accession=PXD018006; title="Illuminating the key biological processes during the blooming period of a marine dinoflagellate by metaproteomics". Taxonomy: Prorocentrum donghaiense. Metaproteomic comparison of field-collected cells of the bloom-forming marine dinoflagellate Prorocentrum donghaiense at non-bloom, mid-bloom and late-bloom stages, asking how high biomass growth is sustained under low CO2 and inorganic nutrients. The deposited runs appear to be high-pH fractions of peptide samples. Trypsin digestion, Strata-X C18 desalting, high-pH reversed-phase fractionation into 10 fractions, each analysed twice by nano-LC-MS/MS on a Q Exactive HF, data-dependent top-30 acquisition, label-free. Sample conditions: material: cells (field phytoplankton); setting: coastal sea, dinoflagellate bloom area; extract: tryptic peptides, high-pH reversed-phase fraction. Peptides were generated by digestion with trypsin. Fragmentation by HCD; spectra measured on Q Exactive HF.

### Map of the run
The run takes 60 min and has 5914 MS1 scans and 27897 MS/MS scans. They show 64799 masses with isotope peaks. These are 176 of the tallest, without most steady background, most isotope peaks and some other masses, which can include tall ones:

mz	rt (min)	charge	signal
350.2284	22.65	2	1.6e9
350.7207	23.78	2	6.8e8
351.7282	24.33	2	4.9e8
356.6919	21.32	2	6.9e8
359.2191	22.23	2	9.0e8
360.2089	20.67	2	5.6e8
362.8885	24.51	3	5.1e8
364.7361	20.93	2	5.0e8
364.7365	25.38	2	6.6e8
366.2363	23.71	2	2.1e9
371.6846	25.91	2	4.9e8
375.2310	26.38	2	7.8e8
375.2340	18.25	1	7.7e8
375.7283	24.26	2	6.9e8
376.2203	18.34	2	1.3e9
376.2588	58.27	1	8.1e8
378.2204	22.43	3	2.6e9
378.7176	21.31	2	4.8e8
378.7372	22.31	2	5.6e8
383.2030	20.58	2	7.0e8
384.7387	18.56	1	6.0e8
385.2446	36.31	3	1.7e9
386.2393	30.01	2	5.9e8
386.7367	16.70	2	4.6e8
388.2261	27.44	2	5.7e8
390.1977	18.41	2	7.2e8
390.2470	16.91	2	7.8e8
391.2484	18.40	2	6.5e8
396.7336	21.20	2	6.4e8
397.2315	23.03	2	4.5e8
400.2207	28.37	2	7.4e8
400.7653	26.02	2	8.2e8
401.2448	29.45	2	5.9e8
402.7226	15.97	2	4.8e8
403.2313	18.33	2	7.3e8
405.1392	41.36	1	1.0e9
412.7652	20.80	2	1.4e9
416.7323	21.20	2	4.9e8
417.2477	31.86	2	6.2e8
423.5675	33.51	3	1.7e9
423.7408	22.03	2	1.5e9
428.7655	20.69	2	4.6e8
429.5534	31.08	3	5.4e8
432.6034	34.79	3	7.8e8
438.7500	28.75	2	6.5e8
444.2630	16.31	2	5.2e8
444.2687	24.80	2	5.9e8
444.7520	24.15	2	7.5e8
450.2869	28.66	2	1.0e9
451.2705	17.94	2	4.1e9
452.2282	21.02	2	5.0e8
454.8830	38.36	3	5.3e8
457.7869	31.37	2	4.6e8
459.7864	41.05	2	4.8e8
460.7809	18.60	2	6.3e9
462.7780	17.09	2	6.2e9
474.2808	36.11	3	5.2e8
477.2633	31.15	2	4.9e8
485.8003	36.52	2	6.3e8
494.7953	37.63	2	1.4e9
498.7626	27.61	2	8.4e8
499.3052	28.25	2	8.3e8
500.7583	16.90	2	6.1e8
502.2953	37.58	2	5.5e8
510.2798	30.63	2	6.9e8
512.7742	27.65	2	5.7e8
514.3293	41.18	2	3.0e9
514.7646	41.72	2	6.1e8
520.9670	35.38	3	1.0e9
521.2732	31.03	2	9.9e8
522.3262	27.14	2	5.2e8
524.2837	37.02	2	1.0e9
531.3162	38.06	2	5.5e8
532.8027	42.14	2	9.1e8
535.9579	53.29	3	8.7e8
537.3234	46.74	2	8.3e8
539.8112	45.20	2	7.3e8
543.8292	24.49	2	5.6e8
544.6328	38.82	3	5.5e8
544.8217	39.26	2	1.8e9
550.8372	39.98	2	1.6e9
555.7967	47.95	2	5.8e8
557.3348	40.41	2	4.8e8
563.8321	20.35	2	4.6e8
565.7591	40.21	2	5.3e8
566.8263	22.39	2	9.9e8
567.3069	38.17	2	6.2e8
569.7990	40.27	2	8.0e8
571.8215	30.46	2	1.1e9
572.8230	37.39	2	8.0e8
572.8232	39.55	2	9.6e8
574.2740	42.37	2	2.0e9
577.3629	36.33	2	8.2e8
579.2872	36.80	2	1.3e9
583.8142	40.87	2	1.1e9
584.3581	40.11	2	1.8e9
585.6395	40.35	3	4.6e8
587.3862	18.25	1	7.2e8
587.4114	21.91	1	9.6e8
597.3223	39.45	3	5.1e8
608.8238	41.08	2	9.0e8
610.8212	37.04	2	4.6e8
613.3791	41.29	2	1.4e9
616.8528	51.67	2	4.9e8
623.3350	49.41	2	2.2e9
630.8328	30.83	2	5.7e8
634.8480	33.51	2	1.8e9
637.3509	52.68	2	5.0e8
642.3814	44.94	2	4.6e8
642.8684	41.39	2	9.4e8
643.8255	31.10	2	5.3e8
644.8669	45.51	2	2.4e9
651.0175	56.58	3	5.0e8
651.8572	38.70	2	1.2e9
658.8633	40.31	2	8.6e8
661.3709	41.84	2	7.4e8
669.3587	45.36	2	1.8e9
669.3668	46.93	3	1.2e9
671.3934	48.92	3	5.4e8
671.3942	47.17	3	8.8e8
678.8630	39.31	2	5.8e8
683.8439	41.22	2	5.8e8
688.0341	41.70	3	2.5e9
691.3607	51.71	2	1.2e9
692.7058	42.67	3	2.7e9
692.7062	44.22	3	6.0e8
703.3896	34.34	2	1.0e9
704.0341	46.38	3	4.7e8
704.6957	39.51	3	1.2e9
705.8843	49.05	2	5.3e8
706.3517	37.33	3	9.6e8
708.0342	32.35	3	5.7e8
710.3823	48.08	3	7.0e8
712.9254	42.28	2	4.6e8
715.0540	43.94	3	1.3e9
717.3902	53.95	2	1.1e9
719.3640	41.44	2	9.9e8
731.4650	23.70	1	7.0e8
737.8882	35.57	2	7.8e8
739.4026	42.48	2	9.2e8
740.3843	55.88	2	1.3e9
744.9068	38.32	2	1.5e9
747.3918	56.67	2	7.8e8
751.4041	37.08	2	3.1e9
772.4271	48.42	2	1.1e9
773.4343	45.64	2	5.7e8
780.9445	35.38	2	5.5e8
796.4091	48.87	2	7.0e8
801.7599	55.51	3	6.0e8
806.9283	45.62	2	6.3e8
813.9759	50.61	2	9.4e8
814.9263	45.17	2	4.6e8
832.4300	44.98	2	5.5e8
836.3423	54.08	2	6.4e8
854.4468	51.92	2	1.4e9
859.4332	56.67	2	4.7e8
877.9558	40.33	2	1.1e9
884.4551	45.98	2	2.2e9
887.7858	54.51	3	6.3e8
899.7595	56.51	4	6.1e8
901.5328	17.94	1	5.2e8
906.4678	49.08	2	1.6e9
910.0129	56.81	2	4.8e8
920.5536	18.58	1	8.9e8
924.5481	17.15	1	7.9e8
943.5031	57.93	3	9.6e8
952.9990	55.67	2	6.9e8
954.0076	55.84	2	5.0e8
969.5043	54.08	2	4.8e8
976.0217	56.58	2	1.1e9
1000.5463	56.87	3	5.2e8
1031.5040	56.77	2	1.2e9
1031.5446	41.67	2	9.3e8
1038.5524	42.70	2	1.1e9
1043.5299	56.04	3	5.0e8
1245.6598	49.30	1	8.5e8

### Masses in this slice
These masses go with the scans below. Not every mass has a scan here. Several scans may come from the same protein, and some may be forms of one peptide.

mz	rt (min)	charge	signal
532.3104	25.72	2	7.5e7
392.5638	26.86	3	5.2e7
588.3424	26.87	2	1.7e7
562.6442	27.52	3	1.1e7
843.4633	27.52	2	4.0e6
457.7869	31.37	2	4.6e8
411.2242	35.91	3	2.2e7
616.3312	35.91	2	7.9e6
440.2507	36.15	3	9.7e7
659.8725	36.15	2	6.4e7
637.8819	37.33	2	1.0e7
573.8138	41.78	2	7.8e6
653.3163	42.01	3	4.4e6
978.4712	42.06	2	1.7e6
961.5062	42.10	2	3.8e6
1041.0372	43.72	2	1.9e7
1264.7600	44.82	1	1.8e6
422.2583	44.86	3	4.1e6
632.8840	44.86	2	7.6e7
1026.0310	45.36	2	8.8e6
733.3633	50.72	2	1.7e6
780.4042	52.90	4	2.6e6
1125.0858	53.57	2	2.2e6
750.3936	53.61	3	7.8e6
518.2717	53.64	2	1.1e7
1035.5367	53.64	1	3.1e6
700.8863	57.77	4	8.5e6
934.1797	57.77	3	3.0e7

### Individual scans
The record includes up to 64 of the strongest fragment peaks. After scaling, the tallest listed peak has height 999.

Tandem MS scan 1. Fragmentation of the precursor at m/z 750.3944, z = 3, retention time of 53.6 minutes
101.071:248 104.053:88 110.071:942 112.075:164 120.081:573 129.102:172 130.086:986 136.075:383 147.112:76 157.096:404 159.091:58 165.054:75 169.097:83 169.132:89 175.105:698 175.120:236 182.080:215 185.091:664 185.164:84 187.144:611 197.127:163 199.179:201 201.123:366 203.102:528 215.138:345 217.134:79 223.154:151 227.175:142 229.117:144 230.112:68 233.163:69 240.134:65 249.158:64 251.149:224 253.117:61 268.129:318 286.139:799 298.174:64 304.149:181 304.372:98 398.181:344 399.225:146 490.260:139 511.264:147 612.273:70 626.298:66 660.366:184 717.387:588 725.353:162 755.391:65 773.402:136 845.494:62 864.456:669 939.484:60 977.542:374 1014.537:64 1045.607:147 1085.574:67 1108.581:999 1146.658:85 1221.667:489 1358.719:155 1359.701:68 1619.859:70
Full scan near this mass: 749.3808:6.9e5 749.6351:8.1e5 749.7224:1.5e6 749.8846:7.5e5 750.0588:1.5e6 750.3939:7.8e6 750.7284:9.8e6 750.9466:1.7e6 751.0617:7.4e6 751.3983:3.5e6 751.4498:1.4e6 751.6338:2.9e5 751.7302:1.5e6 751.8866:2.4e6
Putative peptide: TTTLVDPYHIMLFGGLSVER
Chance of being right: 99%
Protein: RNA helicase (PCOR1329_LOCUS64937, A0ABN9WC76, Prorocentrum cordatum)
Ions assigned: y10 1108.581, H immonium 110.071, b3-H2O 286.139, a2 175.105, y8 864.456, b2-H2O 185.091, int. TL-CO 187.144, y7 717.387, F immonium 120.081, b2 203.102, y11 1221.667, Y immonium 136.075, y9 977.542, int. LS 201.123, int. TL 215.138, int. PYH 398.181, y1 175.120, int. HI 251.149, y6 660.366, b3 304.149, int. TL-H2O 197.127, y12 1358.719, int. HI-CO 223.154, int. PYHI 511.264, b4-H2O 399.225, int. VE 229.117, y4 490.260, M immonium 104.053, int. PYHIML 755.391

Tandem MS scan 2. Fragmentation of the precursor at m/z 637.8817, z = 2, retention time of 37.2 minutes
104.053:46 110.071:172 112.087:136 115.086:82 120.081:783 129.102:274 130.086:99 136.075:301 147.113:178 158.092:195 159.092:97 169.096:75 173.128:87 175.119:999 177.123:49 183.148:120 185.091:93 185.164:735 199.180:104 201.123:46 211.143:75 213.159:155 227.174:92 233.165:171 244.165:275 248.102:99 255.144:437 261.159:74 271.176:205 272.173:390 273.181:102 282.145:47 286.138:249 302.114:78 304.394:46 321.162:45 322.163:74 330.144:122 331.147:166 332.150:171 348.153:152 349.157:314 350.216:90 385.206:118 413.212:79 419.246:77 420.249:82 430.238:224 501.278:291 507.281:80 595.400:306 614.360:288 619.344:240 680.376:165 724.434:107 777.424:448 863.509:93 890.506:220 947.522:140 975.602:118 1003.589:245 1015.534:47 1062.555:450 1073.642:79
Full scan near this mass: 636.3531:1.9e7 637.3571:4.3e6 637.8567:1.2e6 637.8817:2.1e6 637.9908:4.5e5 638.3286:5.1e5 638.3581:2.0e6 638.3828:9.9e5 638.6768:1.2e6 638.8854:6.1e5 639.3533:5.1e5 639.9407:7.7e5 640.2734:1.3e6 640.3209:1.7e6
Putative peptide: [+42.0106]-AAPLREPLLPR
Chance of being right: 99%
Protein: Transmembrane protein 147 (PCOR1329_LOCUS60598, A0ABN9VSQ0, Prorocentrum cordatum)
Ions assigned: y1 175.119, b7 777.424, y2-NH3 255.144, y2 272.173, y5 595.400, b9 1003.589, b8 890.506, y1-NH3 158.092, b6 680.376, R-NH3 immonium 112.087, y8-H2O 975.602, y6 724.434, y7-NH3 863.509, b2 185.091, y9-NH3 1073.642, b3 282.145

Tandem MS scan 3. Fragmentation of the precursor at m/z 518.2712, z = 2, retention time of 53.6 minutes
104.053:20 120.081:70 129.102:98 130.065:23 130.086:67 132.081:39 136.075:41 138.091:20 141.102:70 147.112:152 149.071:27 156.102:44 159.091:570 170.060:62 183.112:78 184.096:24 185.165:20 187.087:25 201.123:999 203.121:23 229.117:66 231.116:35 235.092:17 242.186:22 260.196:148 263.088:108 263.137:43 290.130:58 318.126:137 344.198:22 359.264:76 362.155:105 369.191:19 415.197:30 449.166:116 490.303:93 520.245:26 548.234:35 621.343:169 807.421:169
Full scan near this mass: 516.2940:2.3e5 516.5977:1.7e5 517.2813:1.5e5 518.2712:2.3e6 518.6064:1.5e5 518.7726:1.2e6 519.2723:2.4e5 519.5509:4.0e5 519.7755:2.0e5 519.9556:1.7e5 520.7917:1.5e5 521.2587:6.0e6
Putative peptide: DLWMMVLK
Chance of being right: 99%
Protein: Defective in cullin neddylation protein (PCOR1329_LOCUS51868, A0ABN9UUQ5, Prorocentrum cordatum)
Ions assigned: a2 201.123, W immonium 159.091, y5 621.343, y6 807.421, y1 147.112, y2 260.196, int. WM 318.126, int. WMM 449.166, int. MM 263.088, int. MMV 362.155, y1-H2O 129.102, y4 490.303, y3 359.264, y1-NH3 130.086, b2 229.117, int. WM-CO 290.130, int. MV 231.116, int. WMMV 548.234, b3 415.197, int. MV-CO 203.121, int. MVL 344.198, y2-H2O 242.186, M immonium 104.053, int. MM-CO 235.092

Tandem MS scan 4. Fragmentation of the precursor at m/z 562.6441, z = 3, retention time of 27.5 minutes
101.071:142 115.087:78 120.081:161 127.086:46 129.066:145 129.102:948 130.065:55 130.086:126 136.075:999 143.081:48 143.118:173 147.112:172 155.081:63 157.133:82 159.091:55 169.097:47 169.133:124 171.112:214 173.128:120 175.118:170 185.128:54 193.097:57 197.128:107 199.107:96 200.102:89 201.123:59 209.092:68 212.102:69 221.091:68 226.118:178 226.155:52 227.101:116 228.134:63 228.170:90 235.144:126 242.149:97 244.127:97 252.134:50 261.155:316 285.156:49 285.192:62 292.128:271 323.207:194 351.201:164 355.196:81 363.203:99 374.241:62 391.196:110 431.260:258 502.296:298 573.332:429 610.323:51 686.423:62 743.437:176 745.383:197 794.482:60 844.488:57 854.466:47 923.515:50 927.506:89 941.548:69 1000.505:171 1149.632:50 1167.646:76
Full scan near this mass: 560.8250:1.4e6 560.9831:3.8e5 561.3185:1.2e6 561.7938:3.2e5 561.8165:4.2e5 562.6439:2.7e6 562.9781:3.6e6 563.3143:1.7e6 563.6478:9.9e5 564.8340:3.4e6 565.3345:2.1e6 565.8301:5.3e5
Putative peptide: AGYVKPEPTGLAAGLNK
Chance of being right: 99%
Protein: 60S ribosomal protein L36 (PCOR1329_LOCUS79113, A0ABN9XRC4, Prorocentrum cordatum)
Ions assigned: Y immonium 136.075, y1-H2O 129.102, y6 573.332, y2 261.155, y5 502.296, b3 292.128, y4 431.260, int. GL 171.112, b7 745.383, y8 743.437, int. GL-CO 143.118, y1 147.112, b10 1000.505, b2 129.066, a2 101.071, y1-NH3 130.086, int. PE 227.101, b4 391.196, a4 363.203, int. GLA 242.149, y2-NH3 244.127, int. PT 199.107, int. VK 228.170, int. AAG 200.102, int. LA-CO 157.133, int. KPE 355.196, int. AA-CO 115.087, y12 1167.646, y10 941.548, int. PE-H2O 209.092, int. GY 221.091, int. LN 228.134, y7 686.423, y3 374.241, int. GY-CO 193.097, y9 844.488, int. LA 185.128, int. KP 226.155, y12-H2O 1149.632, int. GLN 285.156, int. AA 143.081

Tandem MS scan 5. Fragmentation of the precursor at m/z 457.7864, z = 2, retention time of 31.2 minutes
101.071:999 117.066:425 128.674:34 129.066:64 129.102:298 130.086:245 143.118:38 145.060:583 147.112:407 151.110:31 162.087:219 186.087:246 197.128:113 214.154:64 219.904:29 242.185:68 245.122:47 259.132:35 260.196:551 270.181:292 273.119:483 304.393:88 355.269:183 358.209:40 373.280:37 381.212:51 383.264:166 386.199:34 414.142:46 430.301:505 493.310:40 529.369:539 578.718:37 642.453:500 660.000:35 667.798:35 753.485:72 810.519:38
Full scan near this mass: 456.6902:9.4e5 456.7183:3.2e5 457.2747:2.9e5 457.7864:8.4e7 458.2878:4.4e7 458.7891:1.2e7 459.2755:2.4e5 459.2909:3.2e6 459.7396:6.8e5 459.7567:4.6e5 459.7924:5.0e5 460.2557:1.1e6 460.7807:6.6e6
Putative peptide: SGQIVGILK
Chance of being right: 50%
Runners-up: SGQIVGLLK, probability 50%
The sequence fits with Ile and with Leu.
Protein: Uncharacterized protein (PCOR1329_LOCUS66987, A0ABN9WG09, Prorocentrum cordatum)
Ions assigned, assuming the first: Q immonium 101.071, b2 145.060, y2 260.196, y5 529.369, y4 430.301, y6 642.453, b3 273.119, a2 117.066, y1 147.112, y1-H2O 129.102, int. IVG 270.181, int. GQ 186.087, y1-NH3 130.086, y3-H2O 355.269, int. IVGI 383.264, y7-NH3 753.485, y2-H2O 242.185, a3 245.122, a4 358.209, y3 373.280, b4 386.199

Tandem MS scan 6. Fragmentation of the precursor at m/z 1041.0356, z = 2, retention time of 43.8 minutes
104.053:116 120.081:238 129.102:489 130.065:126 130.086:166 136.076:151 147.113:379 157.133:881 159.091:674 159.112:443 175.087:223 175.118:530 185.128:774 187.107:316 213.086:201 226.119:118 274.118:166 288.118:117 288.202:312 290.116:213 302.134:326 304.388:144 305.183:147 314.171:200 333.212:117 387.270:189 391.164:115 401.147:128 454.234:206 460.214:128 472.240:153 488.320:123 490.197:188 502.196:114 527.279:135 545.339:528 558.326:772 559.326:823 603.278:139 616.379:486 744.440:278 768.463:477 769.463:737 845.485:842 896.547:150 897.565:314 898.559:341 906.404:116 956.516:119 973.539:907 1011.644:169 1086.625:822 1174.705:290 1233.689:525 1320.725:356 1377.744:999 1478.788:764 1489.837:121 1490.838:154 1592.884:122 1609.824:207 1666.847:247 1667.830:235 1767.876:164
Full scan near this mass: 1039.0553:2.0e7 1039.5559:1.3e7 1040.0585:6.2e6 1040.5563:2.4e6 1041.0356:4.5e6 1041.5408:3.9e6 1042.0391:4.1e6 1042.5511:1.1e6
Putative peptide: no peptide assigned

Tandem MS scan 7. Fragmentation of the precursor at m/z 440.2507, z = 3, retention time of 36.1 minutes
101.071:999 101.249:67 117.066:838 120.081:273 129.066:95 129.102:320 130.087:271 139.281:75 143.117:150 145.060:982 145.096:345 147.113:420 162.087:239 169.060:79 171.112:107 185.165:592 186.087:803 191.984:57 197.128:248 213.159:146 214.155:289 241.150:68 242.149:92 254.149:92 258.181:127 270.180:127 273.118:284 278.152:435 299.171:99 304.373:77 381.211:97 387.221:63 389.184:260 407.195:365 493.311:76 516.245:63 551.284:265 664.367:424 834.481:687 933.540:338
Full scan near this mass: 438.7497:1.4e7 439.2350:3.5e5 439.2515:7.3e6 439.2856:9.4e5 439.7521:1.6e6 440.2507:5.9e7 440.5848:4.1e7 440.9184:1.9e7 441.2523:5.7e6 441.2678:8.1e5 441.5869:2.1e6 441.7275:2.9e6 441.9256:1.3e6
Putative peptide: SGQIVGILKEM[+15.9949]K
Chance of being right: 99%
Protein: Uncharacterized protein (PCOR1329_LOCUS66987, A0ABN9WG09, Prorocentrum cordatum) (or a close relative)
Ions assigned: Q immonium 101.071, b2 145.060, a2 117.066, y5 664.367, y1 147.113, y8 933.540, y1-H2O 129.102, b3 273.118, y1-NH3 130.087, y4 551.284, int. IVG 270.180, int. GQI 299.171

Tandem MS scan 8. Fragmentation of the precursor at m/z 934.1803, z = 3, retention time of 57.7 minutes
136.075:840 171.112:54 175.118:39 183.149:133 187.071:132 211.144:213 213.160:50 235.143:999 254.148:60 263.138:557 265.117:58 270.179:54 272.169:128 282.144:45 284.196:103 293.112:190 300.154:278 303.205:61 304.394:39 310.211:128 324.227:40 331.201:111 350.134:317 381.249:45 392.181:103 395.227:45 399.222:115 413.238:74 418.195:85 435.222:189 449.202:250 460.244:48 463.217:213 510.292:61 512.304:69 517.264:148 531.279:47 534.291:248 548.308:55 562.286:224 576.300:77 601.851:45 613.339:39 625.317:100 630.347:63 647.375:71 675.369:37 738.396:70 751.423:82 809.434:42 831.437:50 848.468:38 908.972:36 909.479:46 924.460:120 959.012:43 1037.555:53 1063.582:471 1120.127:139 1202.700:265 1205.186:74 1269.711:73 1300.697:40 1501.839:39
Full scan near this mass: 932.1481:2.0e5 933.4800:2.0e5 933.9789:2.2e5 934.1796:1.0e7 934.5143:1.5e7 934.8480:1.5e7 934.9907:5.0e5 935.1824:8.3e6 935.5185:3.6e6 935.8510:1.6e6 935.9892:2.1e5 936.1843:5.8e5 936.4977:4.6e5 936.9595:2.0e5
Putative peptide: VYEGILPLVAEDIADQIIFATTRPR
Chance of being right: 90%
Protein: SDR family NAD(P)-dependent oxidoreductase (PCOR1329_LOCUS4708, A0ABN9PSP8, Prorocentrum cordatum)
Ions assigned: a2 235.143, Y immonium 136.075, b2 263.138, y19++ 1063.582, int. YEG 350.134, int. EGI 300.154, y10 1202.700, b4 449.202, a5 534.291, b5 562.286, int. YEGI 463.217, int. LP 211.144, int. YE 293.112, y20++ 1120.127, int. LP-CO 183.149, int. EG 187.071, int. PLV 310.211, y2 272.169, int. GIL 284.196, b3 392.181, int. PLVAED 625.317, y13++ 751.423, int. EGIL 413.238, y22++ 1205.186, y23++ 1269.711, a6 647.375, int. PLVAE 510.292, int. YE-CO 265.117, int. GI 171.112, y7-NH3 831.437, int. LV 213.160, y16++ 13C 909.479, y10++ 601.851, int. EGI-H2O 282.144, int. GILP 381.249, int. ILP 324.227, y11-NH3 1300.697, y1 175.118, y13 1501.839, y5-NH3 613.339, y7 848.468, b6 675.369, y16++ 908.972

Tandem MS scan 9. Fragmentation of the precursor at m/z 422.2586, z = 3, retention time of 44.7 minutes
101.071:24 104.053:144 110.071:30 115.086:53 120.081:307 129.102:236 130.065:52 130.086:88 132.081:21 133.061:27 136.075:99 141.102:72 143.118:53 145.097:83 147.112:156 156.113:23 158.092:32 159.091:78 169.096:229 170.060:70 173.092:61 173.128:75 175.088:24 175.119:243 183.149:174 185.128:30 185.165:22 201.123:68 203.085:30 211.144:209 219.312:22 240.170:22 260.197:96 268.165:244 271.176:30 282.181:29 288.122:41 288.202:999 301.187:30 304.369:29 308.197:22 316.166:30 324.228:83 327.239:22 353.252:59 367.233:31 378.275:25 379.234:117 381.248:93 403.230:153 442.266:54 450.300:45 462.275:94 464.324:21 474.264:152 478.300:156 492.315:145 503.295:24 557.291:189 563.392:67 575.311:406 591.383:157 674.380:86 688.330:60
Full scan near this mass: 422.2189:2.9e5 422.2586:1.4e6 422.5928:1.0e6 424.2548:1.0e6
Putative peptide: IPLPAVVTADLR
Chance of being right: 99%
Protein: Electron transfer flavoprotein alpha/beta-subunit N-terminal domain-containing protein (PCOR1329_LOCUS5765, A0ABN9PT65, Prorocentrum cordatum)
Ions assigned: y2 288.202, y5 575.311, int. PAV 268.165, y1 175.119, int. PA 169.096, b2 211.144, a2 183.149, b6 591.383, int. PLPAV 478.300, y3 403.230, y4 474.264, b5 492.315, int. PLPA 379.234, int. LPAV 381.248, y6 674.380, int. TA-CO 145.097, b3 324.228, int. VT-CO 173.128, int. PA-CO 141.102, int. VT 201.123, a6 563.392, int. TA 173.092, y1-NH3 158.092, int. PAVV 367.233, y2-NH3 271.176, int. LPA 282.181, int. PLP 308.197, a5 464.324

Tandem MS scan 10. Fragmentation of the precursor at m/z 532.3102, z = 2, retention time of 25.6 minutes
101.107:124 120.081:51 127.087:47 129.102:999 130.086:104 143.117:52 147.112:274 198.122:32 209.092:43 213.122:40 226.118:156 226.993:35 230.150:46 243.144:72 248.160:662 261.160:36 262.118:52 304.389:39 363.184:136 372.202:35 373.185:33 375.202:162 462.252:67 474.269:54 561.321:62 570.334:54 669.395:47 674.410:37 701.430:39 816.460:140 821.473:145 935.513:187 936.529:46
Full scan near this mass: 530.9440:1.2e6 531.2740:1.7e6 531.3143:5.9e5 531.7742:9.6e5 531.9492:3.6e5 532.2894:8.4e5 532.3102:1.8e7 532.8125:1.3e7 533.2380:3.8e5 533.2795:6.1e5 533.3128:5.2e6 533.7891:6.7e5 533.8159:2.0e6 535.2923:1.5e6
Putative peptide: none found

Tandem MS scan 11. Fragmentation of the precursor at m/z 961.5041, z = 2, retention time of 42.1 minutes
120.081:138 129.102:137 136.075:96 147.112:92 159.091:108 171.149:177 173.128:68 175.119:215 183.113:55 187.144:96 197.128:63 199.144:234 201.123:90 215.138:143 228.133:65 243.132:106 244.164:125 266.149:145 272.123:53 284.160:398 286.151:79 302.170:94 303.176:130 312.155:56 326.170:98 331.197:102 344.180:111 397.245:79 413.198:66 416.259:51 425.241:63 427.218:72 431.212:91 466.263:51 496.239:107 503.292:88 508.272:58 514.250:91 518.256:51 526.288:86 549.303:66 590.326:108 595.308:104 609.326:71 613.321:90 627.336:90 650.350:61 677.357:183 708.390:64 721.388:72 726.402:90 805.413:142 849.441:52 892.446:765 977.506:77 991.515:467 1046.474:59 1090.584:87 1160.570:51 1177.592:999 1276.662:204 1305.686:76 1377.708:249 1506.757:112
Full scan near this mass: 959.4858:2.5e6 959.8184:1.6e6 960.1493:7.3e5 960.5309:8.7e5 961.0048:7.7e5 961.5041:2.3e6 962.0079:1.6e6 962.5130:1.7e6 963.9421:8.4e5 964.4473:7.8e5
Putative peptide: ISTLETVWVSQSSSIQR selected as M+1
Chance of being right: 99%
Protein: RNA helicase (PCOR1329_LOCUS64937, A0ABN9WC76, Prorocentrum cordatum)
Ions assigned: y10 1177.592, y8 892.446, y9 991.515, b3-H2O 284.160, y12 1377.708, y1 175.119, y11 1276.662, y6 677.357, int. TL 215.138, y7 805.413, y2 303.176, y13 1506.757, int. TLE 344.180, W immonium 159.091, y5 590.326, int. LE 243.132, int. TLE-H2O 326.170, int. TL-CO 187.144, b3 302.170, int. STLE 431.212, b2 201.123, b7-H2O 726.402, b6-H2O 627.336, y4 503.292, b5-H2O 526.288, y2-NH3 286.151, b4-H2O 397.245, a2 173.128, int. TL-H2O 197.128, b2-H2O 183.113, y3 416.259, y10-NH3 1160.570

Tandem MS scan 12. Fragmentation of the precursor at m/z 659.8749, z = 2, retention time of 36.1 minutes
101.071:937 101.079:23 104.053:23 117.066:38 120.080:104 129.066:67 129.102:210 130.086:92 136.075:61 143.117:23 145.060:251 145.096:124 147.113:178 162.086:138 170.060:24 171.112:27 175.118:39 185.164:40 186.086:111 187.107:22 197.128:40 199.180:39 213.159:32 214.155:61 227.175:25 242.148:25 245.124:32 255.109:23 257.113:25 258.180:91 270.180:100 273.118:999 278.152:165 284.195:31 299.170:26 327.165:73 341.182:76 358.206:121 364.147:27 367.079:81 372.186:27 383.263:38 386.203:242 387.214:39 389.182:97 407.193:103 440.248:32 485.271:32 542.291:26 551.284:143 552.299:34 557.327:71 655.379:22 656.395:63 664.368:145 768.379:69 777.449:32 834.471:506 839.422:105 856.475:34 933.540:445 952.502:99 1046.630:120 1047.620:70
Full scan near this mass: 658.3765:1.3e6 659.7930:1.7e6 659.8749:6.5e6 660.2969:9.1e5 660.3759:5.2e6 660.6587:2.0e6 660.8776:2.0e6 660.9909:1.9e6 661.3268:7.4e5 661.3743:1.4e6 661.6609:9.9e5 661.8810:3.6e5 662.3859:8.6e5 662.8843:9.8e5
Same neutral mass as scan 7, at another charge and at about the same time. Recurring here: that scan's b2, b3, y1, y4, y5 and y8.
Putative peptide: SGQIVGILKEM[+15.9949]K
Chance of being right: 99%
Protein: Uncharacterized protein (PCOR1329_LOCUS66987, A0ABN9WG09, Prorocentrum cordatum) (or a close relative)
Ions assigned: b3 273.118, Q immonium 101.071, y7 834.471, y8 933.540, b2 145.060, b4 386.203, y1-H2O 129.102, y1 147.113, y5 664.368, y4 551.284, a4 358.206, y9 1046.630, int. GQ 186.086, int. IVG 270.180, y1-NH3 130.086, int. QI-CO 214.155, int. IV-CO 185.164, int. IL-CO 199.180, a2 117.066, int. IVGI 383.263, a3 245.124, int. IV 213.159, b5 485.271, y6 777.449, int. GIL 284.195, int. GI 171.112, b6 542.291, int. GQI 299.170, int. QI 242.148, int. IL 227.175, b3-H2O 255.109, int. GI-CO 143.117, M immonium 104.053, b7 655.379

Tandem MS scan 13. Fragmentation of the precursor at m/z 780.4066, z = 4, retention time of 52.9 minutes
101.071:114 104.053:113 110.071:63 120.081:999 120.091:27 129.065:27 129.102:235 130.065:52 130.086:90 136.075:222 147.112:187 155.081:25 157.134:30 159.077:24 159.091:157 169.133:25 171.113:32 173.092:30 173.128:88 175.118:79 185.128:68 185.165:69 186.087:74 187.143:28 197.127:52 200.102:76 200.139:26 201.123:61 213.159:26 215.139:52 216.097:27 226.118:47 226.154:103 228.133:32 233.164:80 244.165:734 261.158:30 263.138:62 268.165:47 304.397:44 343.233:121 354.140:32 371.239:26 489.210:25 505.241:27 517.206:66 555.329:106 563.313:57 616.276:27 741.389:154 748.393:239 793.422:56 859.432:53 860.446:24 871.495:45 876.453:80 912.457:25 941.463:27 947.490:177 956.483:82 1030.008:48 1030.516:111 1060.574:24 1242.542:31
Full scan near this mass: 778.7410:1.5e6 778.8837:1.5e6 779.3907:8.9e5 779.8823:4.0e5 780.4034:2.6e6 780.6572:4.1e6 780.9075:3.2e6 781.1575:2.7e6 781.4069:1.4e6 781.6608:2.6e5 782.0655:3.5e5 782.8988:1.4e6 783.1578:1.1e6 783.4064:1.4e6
Putative peptide: no reliable match

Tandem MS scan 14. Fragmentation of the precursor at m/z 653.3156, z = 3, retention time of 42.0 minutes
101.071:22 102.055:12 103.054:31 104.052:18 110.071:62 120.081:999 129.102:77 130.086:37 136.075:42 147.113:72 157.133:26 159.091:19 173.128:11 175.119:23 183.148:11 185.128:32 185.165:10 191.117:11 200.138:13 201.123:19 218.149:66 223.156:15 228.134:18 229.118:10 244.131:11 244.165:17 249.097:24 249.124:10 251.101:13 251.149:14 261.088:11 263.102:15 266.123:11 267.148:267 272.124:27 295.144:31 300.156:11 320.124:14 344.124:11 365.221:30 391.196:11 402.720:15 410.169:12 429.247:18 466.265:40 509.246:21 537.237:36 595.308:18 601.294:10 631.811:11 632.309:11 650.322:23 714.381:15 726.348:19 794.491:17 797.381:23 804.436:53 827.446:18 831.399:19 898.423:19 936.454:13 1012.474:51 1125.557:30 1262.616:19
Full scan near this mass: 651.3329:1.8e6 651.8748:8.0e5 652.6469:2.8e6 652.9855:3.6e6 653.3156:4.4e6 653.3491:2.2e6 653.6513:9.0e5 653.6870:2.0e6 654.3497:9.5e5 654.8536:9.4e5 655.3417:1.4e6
Putative peptide: FFDGVQHINTAMETFAK selected as M+2
Chance of being right: 99%
Protein: CobW/HypB/UreG nucleotide-binding domain-containing protein (PCOR1329_LOCUS49871, A0ABN9UMG1, Prorocentrum cordatum)
Ions assigned: F immonium 120.081, a2 267.148, y1-H2O 129.102, y1 147.113, y2 218.149, H immonium 110.071, y9 1012.474, y4 466.265, y1-NH3 130.086, b2 295.144, y3 365.221, y10 1125.557, int. DGV 272.124, y7 797.381, Q immonium 101.071, y2-NH3 201.123, y15++ 831.399, y8 898.423, y6 726.348, y11 1262.616, y5 595.308, M immonium 104.052, int. VQ 228.134, int. HI-CO 223.156, int. FD 263.102, int. FDG 320.124, int. HI 251.149, y2-H2O 200.138, b3 410.169, E immonium 102.055, int. ME 261.088, y11++ 13C 632.309, int. QH 266.123, y11++ 631.811, int. TF 249.124

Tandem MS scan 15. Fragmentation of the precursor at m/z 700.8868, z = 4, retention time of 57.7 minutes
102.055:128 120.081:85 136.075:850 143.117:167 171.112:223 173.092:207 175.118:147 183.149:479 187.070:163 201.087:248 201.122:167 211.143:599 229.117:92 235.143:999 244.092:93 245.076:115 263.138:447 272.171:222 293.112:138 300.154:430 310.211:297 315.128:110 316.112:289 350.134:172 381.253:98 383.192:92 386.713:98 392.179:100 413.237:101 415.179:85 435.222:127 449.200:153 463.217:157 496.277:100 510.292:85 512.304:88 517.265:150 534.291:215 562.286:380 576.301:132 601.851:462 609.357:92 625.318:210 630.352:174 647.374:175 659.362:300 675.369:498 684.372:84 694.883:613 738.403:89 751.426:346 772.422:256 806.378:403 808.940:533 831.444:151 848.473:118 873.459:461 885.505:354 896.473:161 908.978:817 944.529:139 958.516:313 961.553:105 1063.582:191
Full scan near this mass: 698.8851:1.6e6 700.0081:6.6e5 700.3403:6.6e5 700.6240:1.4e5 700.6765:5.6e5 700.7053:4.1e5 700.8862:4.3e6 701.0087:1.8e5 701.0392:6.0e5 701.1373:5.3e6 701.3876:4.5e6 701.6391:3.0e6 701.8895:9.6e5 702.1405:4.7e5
Same neutral mass as scan 8, at another charge and at about the same time. The peaks in common include that scan's b6, y1, y2, y7, y10++, y13++, y16++ and y19++.
Putative peptide: VYEGILPLVAEDIADQIIFATTRPR
Chance of being right: 99%
Protein: SDR family NAD(P)-dependent oxidoreductase (PCOR1329_LOCUS4708, A0ABN9PSP8, Prorocentrum cordatum)
Ions assigned: a2 235.143, Y immonium 136.075, y16++ 908.978, y12++ 694.883, int. LP 211.143, y14++ 808.940, b6 675.369, int. LP-CO 183.149, y10++ 601.851, y15++ 873.459, b2 263.138, int. EGI 300.154, b5 562.286, b8 885.505, y13++ 751.426, y17++ 958.516, y11++ 659.362, int. PLV 310.211, int. AED 316.112, b7 772.422, int. AE 201.087, int. GI 171.112, y2 272.171, a5 534.291, int. PLVAED 625.318, int. AT 173.092, y19++ 1063.582, a6 647.374, int. YEG 350.134, int. GI-CO 143.117, int. DI-CO 201.122, int. EG 187.070, int. YEGI 463.217, b4 449.200, y7-NH3 831.444, y1 175.118, y8-NH3 944.529, int. YE 293.112, E immonium 102.055, y7 848.473, int. ED 245.076, int. ADQ 315.128, y8 961.553, int. EGIL 413.237, b3 392.179, int. DQ 244.092, int. DI 229.117, int. PLVAE 510.292, int. VAED 415.179, F immonium 120.081, y6-NH3 684.372

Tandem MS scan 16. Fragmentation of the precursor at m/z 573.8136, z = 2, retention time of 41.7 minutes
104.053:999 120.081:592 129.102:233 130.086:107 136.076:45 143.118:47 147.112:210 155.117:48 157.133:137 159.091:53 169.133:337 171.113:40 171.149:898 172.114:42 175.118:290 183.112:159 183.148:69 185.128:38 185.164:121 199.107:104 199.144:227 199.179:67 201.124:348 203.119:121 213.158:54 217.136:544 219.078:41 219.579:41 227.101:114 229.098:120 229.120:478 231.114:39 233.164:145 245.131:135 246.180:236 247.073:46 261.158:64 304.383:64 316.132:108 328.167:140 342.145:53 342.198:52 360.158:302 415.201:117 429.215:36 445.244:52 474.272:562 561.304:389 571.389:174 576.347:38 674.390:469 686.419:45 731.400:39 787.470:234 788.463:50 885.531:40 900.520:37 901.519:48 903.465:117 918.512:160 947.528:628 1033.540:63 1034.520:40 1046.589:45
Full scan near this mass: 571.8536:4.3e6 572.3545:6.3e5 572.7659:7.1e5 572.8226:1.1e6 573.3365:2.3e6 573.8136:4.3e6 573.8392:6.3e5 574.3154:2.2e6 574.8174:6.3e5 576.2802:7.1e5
Putative peptide: LDMLISPMVK
Chance of being right: 99%
Protein: Glutamate synthase (NADPH) (PCOR1329_LOCUS4372, A0ABN9PR40, Prorocentrum cordatum)
Ions assigned: M immonium 104.053, y4 474.272, int. ML-CO 217.136, b2 229.120, y6 674.390, y5 561.304, a2 201.124, b3 360.158, y2 246.180, y7 787.470, y1-H2O 129.102, y1 147.112, y8 918.512, int. PMV 328.167, int. ML 245.131, int. MV-CO 203.119, int. PM 229.098, int. SPMV 415.201, int. SPM 316.132, y1-NH3 130.086, y9 1033.540, b3-H2O 342.145, int. MLIS 445.244, int. DM 247.073, int. DM-CO 219.078, int. MV 231.114, int. ISPM 429.215

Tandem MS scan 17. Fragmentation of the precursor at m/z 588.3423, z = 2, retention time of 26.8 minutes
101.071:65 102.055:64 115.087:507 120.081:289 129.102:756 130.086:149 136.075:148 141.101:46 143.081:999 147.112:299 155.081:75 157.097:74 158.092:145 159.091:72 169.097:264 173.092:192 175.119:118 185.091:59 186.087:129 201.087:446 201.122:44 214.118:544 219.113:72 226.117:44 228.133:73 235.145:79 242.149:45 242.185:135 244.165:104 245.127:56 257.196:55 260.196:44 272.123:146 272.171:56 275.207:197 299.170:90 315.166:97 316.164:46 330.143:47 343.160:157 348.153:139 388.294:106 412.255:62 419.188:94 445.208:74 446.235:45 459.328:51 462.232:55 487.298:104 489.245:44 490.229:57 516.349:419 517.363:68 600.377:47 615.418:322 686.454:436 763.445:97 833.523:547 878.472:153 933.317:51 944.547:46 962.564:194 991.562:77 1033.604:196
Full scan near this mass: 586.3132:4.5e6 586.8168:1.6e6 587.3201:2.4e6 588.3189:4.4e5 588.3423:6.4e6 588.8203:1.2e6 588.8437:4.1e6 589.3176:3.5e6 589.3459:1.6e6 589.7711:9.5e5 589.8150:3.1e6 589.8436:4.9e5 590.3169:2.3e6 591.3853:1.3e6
Putative peptide: AAAEFAVGALKK
Chance of being right: 99%
Protein: Cystatin domain-containing protein (PCOR1329_LOCUS67527, A0ABN9WLL3, Prorocentrum cordatum)
Ions assigned: b2 143.081, y1-H2O 129.102, y8 833.523, b3 214.118, a2 115.087, int. AE 201.087, y7 686.454, y5 516.349, y6 615.418, y1 147.112, F immonium 120.081, y2 275.207, y10 1033.604, y9 962.564, int. AE-CO 173.092, b4 343.160, y1-NH3 130.086, int. AAE 272.123, int. AEF 348.153, int. LK 242.185, y3 388.294, a4 315.166, int. AVGA 299.170, int. VG 157.097, int. AVG 228.133, int. FA 219.113, E immonium 102.055, b5 490.229, y2-H2O 257.196, a5 462.232, y4 459.328, int. AEF-H2O 330.143, y9-H2O 944.547, int. GAL 242.149

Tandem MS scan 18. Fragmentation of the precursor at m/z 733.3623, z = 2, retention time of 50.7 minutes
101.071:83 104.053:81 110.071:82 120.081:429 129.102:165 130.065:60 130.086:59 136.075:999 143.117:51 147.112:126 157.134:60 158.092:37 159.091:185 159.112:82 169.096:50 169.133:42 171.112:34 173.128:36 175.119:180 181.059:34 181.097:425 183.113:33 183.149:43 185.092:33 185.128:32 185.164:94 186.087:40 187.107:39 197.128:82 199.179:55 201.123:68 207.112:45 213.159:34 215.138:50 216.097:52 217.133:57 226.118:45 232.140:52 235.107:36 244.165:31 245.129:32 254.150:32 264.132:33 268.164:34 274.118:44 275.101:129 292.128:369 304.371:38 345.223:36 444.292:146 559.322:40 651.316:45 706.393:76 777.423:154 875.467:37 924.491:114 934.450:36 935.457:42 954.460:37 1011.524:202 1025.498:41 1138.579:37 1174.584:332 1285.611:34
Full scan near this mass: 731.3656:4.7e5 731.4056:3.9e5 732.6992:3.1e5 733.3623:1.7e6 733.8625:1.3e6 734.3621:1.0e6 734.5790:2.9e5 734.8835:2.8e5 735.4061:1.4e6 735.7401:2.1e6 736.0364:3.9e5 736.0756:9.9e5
Putative peptide: YQYSFAFDVLGR
Chance of being right: 90%
Protein: Beta-lactamase-related domain-containing protein (PCOR1329_LOCUS11940, A0ABN9QHE2, Prorocentrum cordatum)
Ions assigned: Y immonium 136.075, F immonium 120.081, b2 292.128, y10 1174.584, y9 1011.524, y1 175.119, y7 777.423, y4 444.292, b2-NH3 275.101, y8 924.491, int. VL-CO 185.164, Q immonium 101.071, y6 706.393, y2 232.140, int. LG-CO 143.117, int. SF-CO 207.112, b2-H2O 274.118, y5 559.322, y1-NH3 158.092, int. SF 235.107, y3 345.223, int. VL 213.159, y11-NH3 1285.611, int. LG 171.112, a2 264.132

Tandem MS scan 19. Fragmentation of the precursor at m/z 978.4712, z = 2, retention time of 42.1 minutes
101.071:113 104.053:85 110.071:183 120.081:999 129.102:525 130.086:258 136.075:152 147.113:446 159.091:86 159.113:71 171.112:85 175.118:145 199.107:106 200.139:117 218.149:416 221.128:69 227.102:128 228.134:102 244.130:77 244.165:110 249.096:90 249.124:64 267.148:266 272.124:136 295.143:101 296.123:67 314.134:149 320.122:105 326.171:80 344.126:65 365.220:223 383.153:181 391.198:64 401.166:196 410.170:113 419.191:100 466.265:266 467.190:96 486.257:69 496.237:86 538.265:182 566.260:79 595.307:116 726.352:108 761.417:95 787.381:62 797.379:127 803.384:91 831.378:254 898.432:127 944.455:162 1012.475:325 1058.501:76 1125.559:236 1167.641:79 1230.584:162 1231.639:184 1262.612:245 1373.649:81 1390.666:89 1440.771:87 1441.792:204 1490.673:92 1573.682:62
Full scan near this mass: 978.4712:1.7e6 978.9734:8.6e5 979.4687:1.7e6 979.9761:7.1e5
Putative peptide: FFDGVQHINTAMETFAK
Chance of being right: 99%
Protein: CobW/HypB/UreG nucleotide-binding domain-containing protein (PCOR1329_LOCUS49871, A0ABN9UMG1, Prorocentrum cordatum)
Ions assigned: F immonium 120.081, y1-H2O 129.102, y1 147.113, y2 218.149, y9 1012.475, y4 466.265, a2 267.148, y1-NH3 130.086, b7 831.378, y11 1262.612, y10 1125.559, y3 365.220, H immonium 110.071, a5 538.265, b8 944.455, b11 1230.584, int. DGV 272.124, y7 797.379, y8 898.432, y2-H2O 200.139, y5 595.307, Q immonium 101.071, b3 410.170, y6 726.352, int. FDG 320.122, int. VQ 228.134, b2 295.143, int. FDGV 419.191, b4 467.190, b13 1490.673, a7 803.384, y12 1390.666, M immonium 104.053, y12-NH3 1373.649, b5 566.260, b9 1058.501, int. TF-CO 221.128, int. TF 249.124

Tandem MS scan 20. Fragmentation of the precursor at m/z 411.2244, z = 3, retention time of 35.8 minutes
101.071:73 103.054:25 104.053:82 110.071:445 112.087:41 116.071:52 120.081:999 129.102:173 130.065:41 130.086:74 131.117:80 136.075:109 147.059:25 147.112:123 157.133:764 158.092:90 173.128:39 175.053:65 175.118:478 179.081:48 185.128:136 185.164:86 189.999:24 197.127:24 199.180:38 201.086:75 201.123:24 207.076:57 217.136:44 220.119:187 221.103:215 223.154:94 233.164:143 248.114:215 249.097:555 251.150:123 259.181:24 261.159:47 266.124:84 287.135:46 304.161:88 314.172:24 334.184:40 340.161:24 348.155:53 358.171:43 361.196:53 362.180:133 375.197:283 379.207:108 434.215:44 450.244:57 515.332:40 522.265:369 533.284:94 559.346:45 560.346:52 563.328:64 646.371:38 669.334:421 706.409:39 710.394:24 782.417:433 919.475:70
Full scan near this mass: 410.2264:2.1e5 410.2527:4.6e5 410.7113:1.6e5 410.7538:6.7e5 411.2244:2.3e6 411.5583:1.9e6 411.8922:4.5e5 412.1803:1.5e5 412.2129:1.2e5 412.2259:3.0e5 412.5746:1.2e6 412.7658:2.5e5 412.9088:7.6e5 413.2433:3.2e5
Putative peptide: ALQHLFFAER
Chance of being right: 99%
Protein: Enoyl-CoA hydratase (PCOR1329_LOCUS8748, A0ABN9Q4L5, Prorocentrum cordatum)
Ions assigned: F immonium 120.081, a2 157.133, y1 175.118, H immonium 110.071, y6 782.417, y5 669.334, y4 522.265, y3 375.197, int. LF-CO 233.164, b2 185.128, int. HL 251.150, int. LQH 379.207, int. HL-CO 223.154, y1-NH3 158.092, y2 304.161, int. QH 266.124, int. AE 201.086, Q immonium 101.071, y7 919.475, b5 563.328, b4 450.244, int. FAE 348.155, int. LF 261.159, y2-NH3 287.135, y3-NH3 358.171, R-NH3 immonium 112.087, b6 710.394

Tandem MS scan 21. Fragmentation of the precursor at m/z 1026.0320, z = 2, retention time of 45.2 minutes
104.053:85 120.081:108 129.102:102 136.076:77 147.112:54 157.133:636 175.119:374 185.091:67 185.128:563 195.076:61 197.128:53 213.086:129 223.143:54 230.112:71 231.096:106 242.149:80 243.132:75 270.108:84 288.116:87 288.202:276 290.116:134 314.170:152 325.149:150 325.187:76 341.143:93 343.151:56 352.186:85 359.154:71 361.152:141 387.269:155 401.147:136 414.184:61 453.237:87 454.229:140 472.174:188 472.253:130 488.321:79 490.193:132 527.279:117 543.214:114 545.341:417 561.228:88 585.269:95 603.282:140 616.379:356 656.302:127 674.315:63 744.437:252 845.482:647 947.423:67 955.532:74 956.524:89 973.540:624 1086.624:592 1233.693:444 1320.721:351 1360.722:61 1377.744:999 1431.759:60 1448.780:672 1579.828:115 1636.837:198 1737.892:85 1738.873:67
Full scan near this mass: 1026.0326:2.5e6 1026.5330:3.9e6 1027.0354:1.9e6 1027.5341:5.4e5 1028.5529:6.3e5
Putative peptide: none found

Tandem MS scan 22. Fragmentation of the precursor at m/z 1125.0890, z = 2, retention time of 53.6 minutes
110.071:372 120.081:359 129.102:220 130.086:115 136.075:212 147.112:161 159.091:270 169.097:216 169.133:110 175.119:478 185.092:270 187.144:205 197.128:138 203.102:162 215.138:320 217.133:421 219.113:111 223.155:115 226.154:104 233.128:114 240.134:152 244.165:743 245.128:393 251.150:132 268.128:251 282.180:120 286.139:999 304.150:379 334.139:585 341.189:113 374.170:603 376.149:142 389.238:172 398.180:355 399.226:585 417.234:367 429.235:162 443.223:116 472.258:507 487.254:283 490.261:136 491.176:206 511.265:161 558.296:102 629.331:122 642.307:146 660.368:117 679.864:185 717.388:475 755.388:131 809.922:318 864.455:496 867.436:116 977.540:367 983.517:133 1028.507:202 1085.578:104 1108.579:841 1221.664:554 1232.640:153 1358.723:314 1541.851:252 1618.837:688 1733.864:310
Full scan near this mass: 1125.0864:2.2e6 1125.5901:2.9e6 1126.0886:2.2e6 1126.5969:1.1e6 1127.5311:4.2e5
The same neutral mass as scan 1, in a different charge state and at about the same time. Shared peaks include scan 1's y4, y6, y7, y8, y9, y10, y11 and y12.
Putative peptide: TTTLVDPYHIMLFGGLSVER
Chance of being right: 99%
Protein: RNA helicase (PCOR1329_LOCUS64937, A0ABN9WC76, Prorocentrum cordatum)
Ions assigned: b3-H2O 286.139, y10 1108.579, y14 1618.837, b4-H2O 399.226, y11 1221.664, y8 864.455, y1 175.119, y7 717.388, b3 304.150, H immonium 110.071, b4 417.234, y9 977.540, F immonium 120.081, int. PYH 398.180, int. TL 215.138, y14++ 809.922, y12 1358.723, y15 1733.864, b2-H2O 185.092, Y immonium 136.075, int. TL-CO 187.144, b9 1028.507, y12++ 679.864, a4 389.238, b2 203.102, int. TLVD 429.235, int. PYHI 511.265, int. PYHIM 642.307, int. DPY 376.149, int. TL-H2O 197.128, y4 490.261, int. HI 251.150, int. PYHIML 755.388, y6 660.368, y15++ 867.436, int. HI-CO 223.155

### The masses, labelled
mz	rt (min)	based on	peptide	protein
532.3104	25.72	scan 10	unassigned	-
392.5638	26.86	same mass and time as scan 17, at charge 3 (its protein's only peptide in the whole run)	AAAEFAVGALKK	Cystatin domain-containing protein (A0ABN9WLL3) (rests on one peptide)
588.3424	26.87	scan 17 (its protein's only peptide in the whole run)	AAAEFAVGALKK	Cystatin domain-containing protein (A0ABN9WLL3) (rests on one peptide)
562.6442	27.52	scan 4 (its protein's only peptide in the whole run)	AGYVKPEPTGLAAGLNK	60S ribosomal protein L36 (A0ABN9XRC4) (rests on one peptide)
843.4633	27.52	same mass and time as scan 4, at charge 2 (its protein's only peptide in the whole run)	AGYVKPEPTGLAAGLNK	60S ribosomal protein L36 (A0ABN9XRC4) (rests on one peptide)
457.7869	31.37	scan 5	SGQIVGILK (I or L uncertain)	Uncharacterized protein (A0ABN9WG09)
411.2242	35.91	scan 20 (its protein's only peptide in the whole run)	ALQHLFFAER	Enoyl-CoA hydratase (A0ABN9Q4L5) (rests on one peptide)
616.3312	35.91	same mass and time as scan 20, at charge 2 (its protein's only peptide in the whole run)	ALQHLFFAER	Enoyl-CoA hydratase (A0ABN9Q4L5) (rests on one peptide)
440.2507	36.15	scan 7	SGQIVGILKEM[+15.9949]K	Uncharacterized protein (A0ABN9WG09) (or a close relative)
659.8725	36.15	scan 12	SGQIVGILKEM[+15.9949]K	Uncharacterized protein (A0ABN9WG09) (or a close relative)
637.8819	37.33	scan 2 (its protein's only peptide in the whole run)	[+42.0106]-AAPLREPLLPR	Transmembrane protein 147 (A0ABN9VSQ0) (rests on one peptide)
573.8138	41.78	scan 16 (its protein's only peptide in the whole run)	LDMLISPMVK	Glutamate synthase (NADPH) (A0ABN9PR40) (rests on one peptide)
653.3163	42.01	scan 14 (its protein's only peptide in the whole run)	FFDGVQHINTAMETFAK selected as M+2	CobW/HypB/UreG nucleotide-binding domain-containing protein (A0ABN9UMG1) (rests on one peptide)
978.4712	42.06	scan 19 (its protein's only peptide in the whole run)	FFDGVQHINTAMETFAK	CobW/HypB/UreG nucleotide-binding domain-containing protein (A0ABN9UMG1) (rests on one peptide)
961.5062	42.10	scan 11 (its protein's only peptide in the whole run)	ISTLETVWVSQSSSIQR selected as M+1	RNA helicase (A0ABN9WC76) (rests on one peptide)
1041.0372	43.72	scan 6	unassigned	-
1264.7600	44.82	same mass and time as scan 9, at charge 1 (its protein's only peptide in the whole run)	IPLPAVVTADLR	Electron transfer flavoprotein alpha/beta-subunit N-terminal domain-containing protein (A0ABN9PT65) (rests on one peptide)
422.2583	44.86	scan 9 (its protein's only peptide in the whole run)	IPLPAVVTADLR	Electron transfer flavoprotein alpha/beta-subunit N-terminal domain-containing protein (A0ABN9PT65) (rests on one peptide)
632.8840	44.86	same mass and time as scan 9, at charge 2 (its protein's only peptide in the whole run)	IPLPAVVTADLR	Electron transfer flavoprotein alpha/beta-subunit N-terminal domain-containing protein (A0ABN9PT65) (rests on one peptide)
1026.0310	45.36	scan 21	unassigned	-
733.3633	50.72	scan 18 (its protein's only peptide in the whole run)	YQYSFAFDVLGR	Beta-lactamase-related domain-containing protein (A0ABN9QHE2) (rests on one peptide)
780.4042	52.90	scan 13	unassigned	-
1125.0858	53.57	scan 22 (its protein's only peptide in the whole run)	TTTLVDPYHIMLFGGLSVER	RNA helicase (A0ABN9WC76) (rests on one peptide)
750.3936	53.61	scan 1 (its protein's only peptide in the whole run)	TTTLVDPYHIMLFGGLSVER	RNA helicase (A0ABN9WC76) (rests on one peptide)
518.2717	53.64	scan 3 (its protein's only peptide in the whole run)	DLWMMVLK	Defective in cullin neddylation protein (A0ABN9UUQ5) (rests on one peptide)
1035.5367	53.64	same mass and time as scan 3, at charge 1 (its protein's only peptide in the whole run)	DLWMMVLK	Defective in cullin neddylation protein (A0ABN9UUQ5) (rests on one peptide)
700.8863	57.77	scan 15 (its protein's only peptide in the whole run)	VYEGILPLVAEDIADQIIFATTRPR	SDR family NAD(P)-dependent oxidoreductase (A0ABN9PSP8) (rests on one peptide)
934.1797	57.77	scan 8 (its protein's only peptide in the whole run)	VYEGILPLVAEDIADQIIFATTRPR	SDR family NAD(P)-dependent oxidoreductase (A0ABN9PSP8) (rests on one peptide)

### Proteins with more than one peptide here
- Scans 1, 11 and 22: 2 peptides of RNA helicase (PCOR1329_LOCUS64937, A0ABN9WC76, Prorocentrum cordatum). These scans cover residues 1136-1152 and 1534-1553 of its 1757 residues.
- Scans 5, 7 and 12: 2 peptides of Uncharacterized protein (PCOR1329_LOCUS66987, A0ABN9WG09, Prorocentrum cordatum). These scans cover residues 215-226 of its 409 residues. 1 of the peptides could also come from a close relative.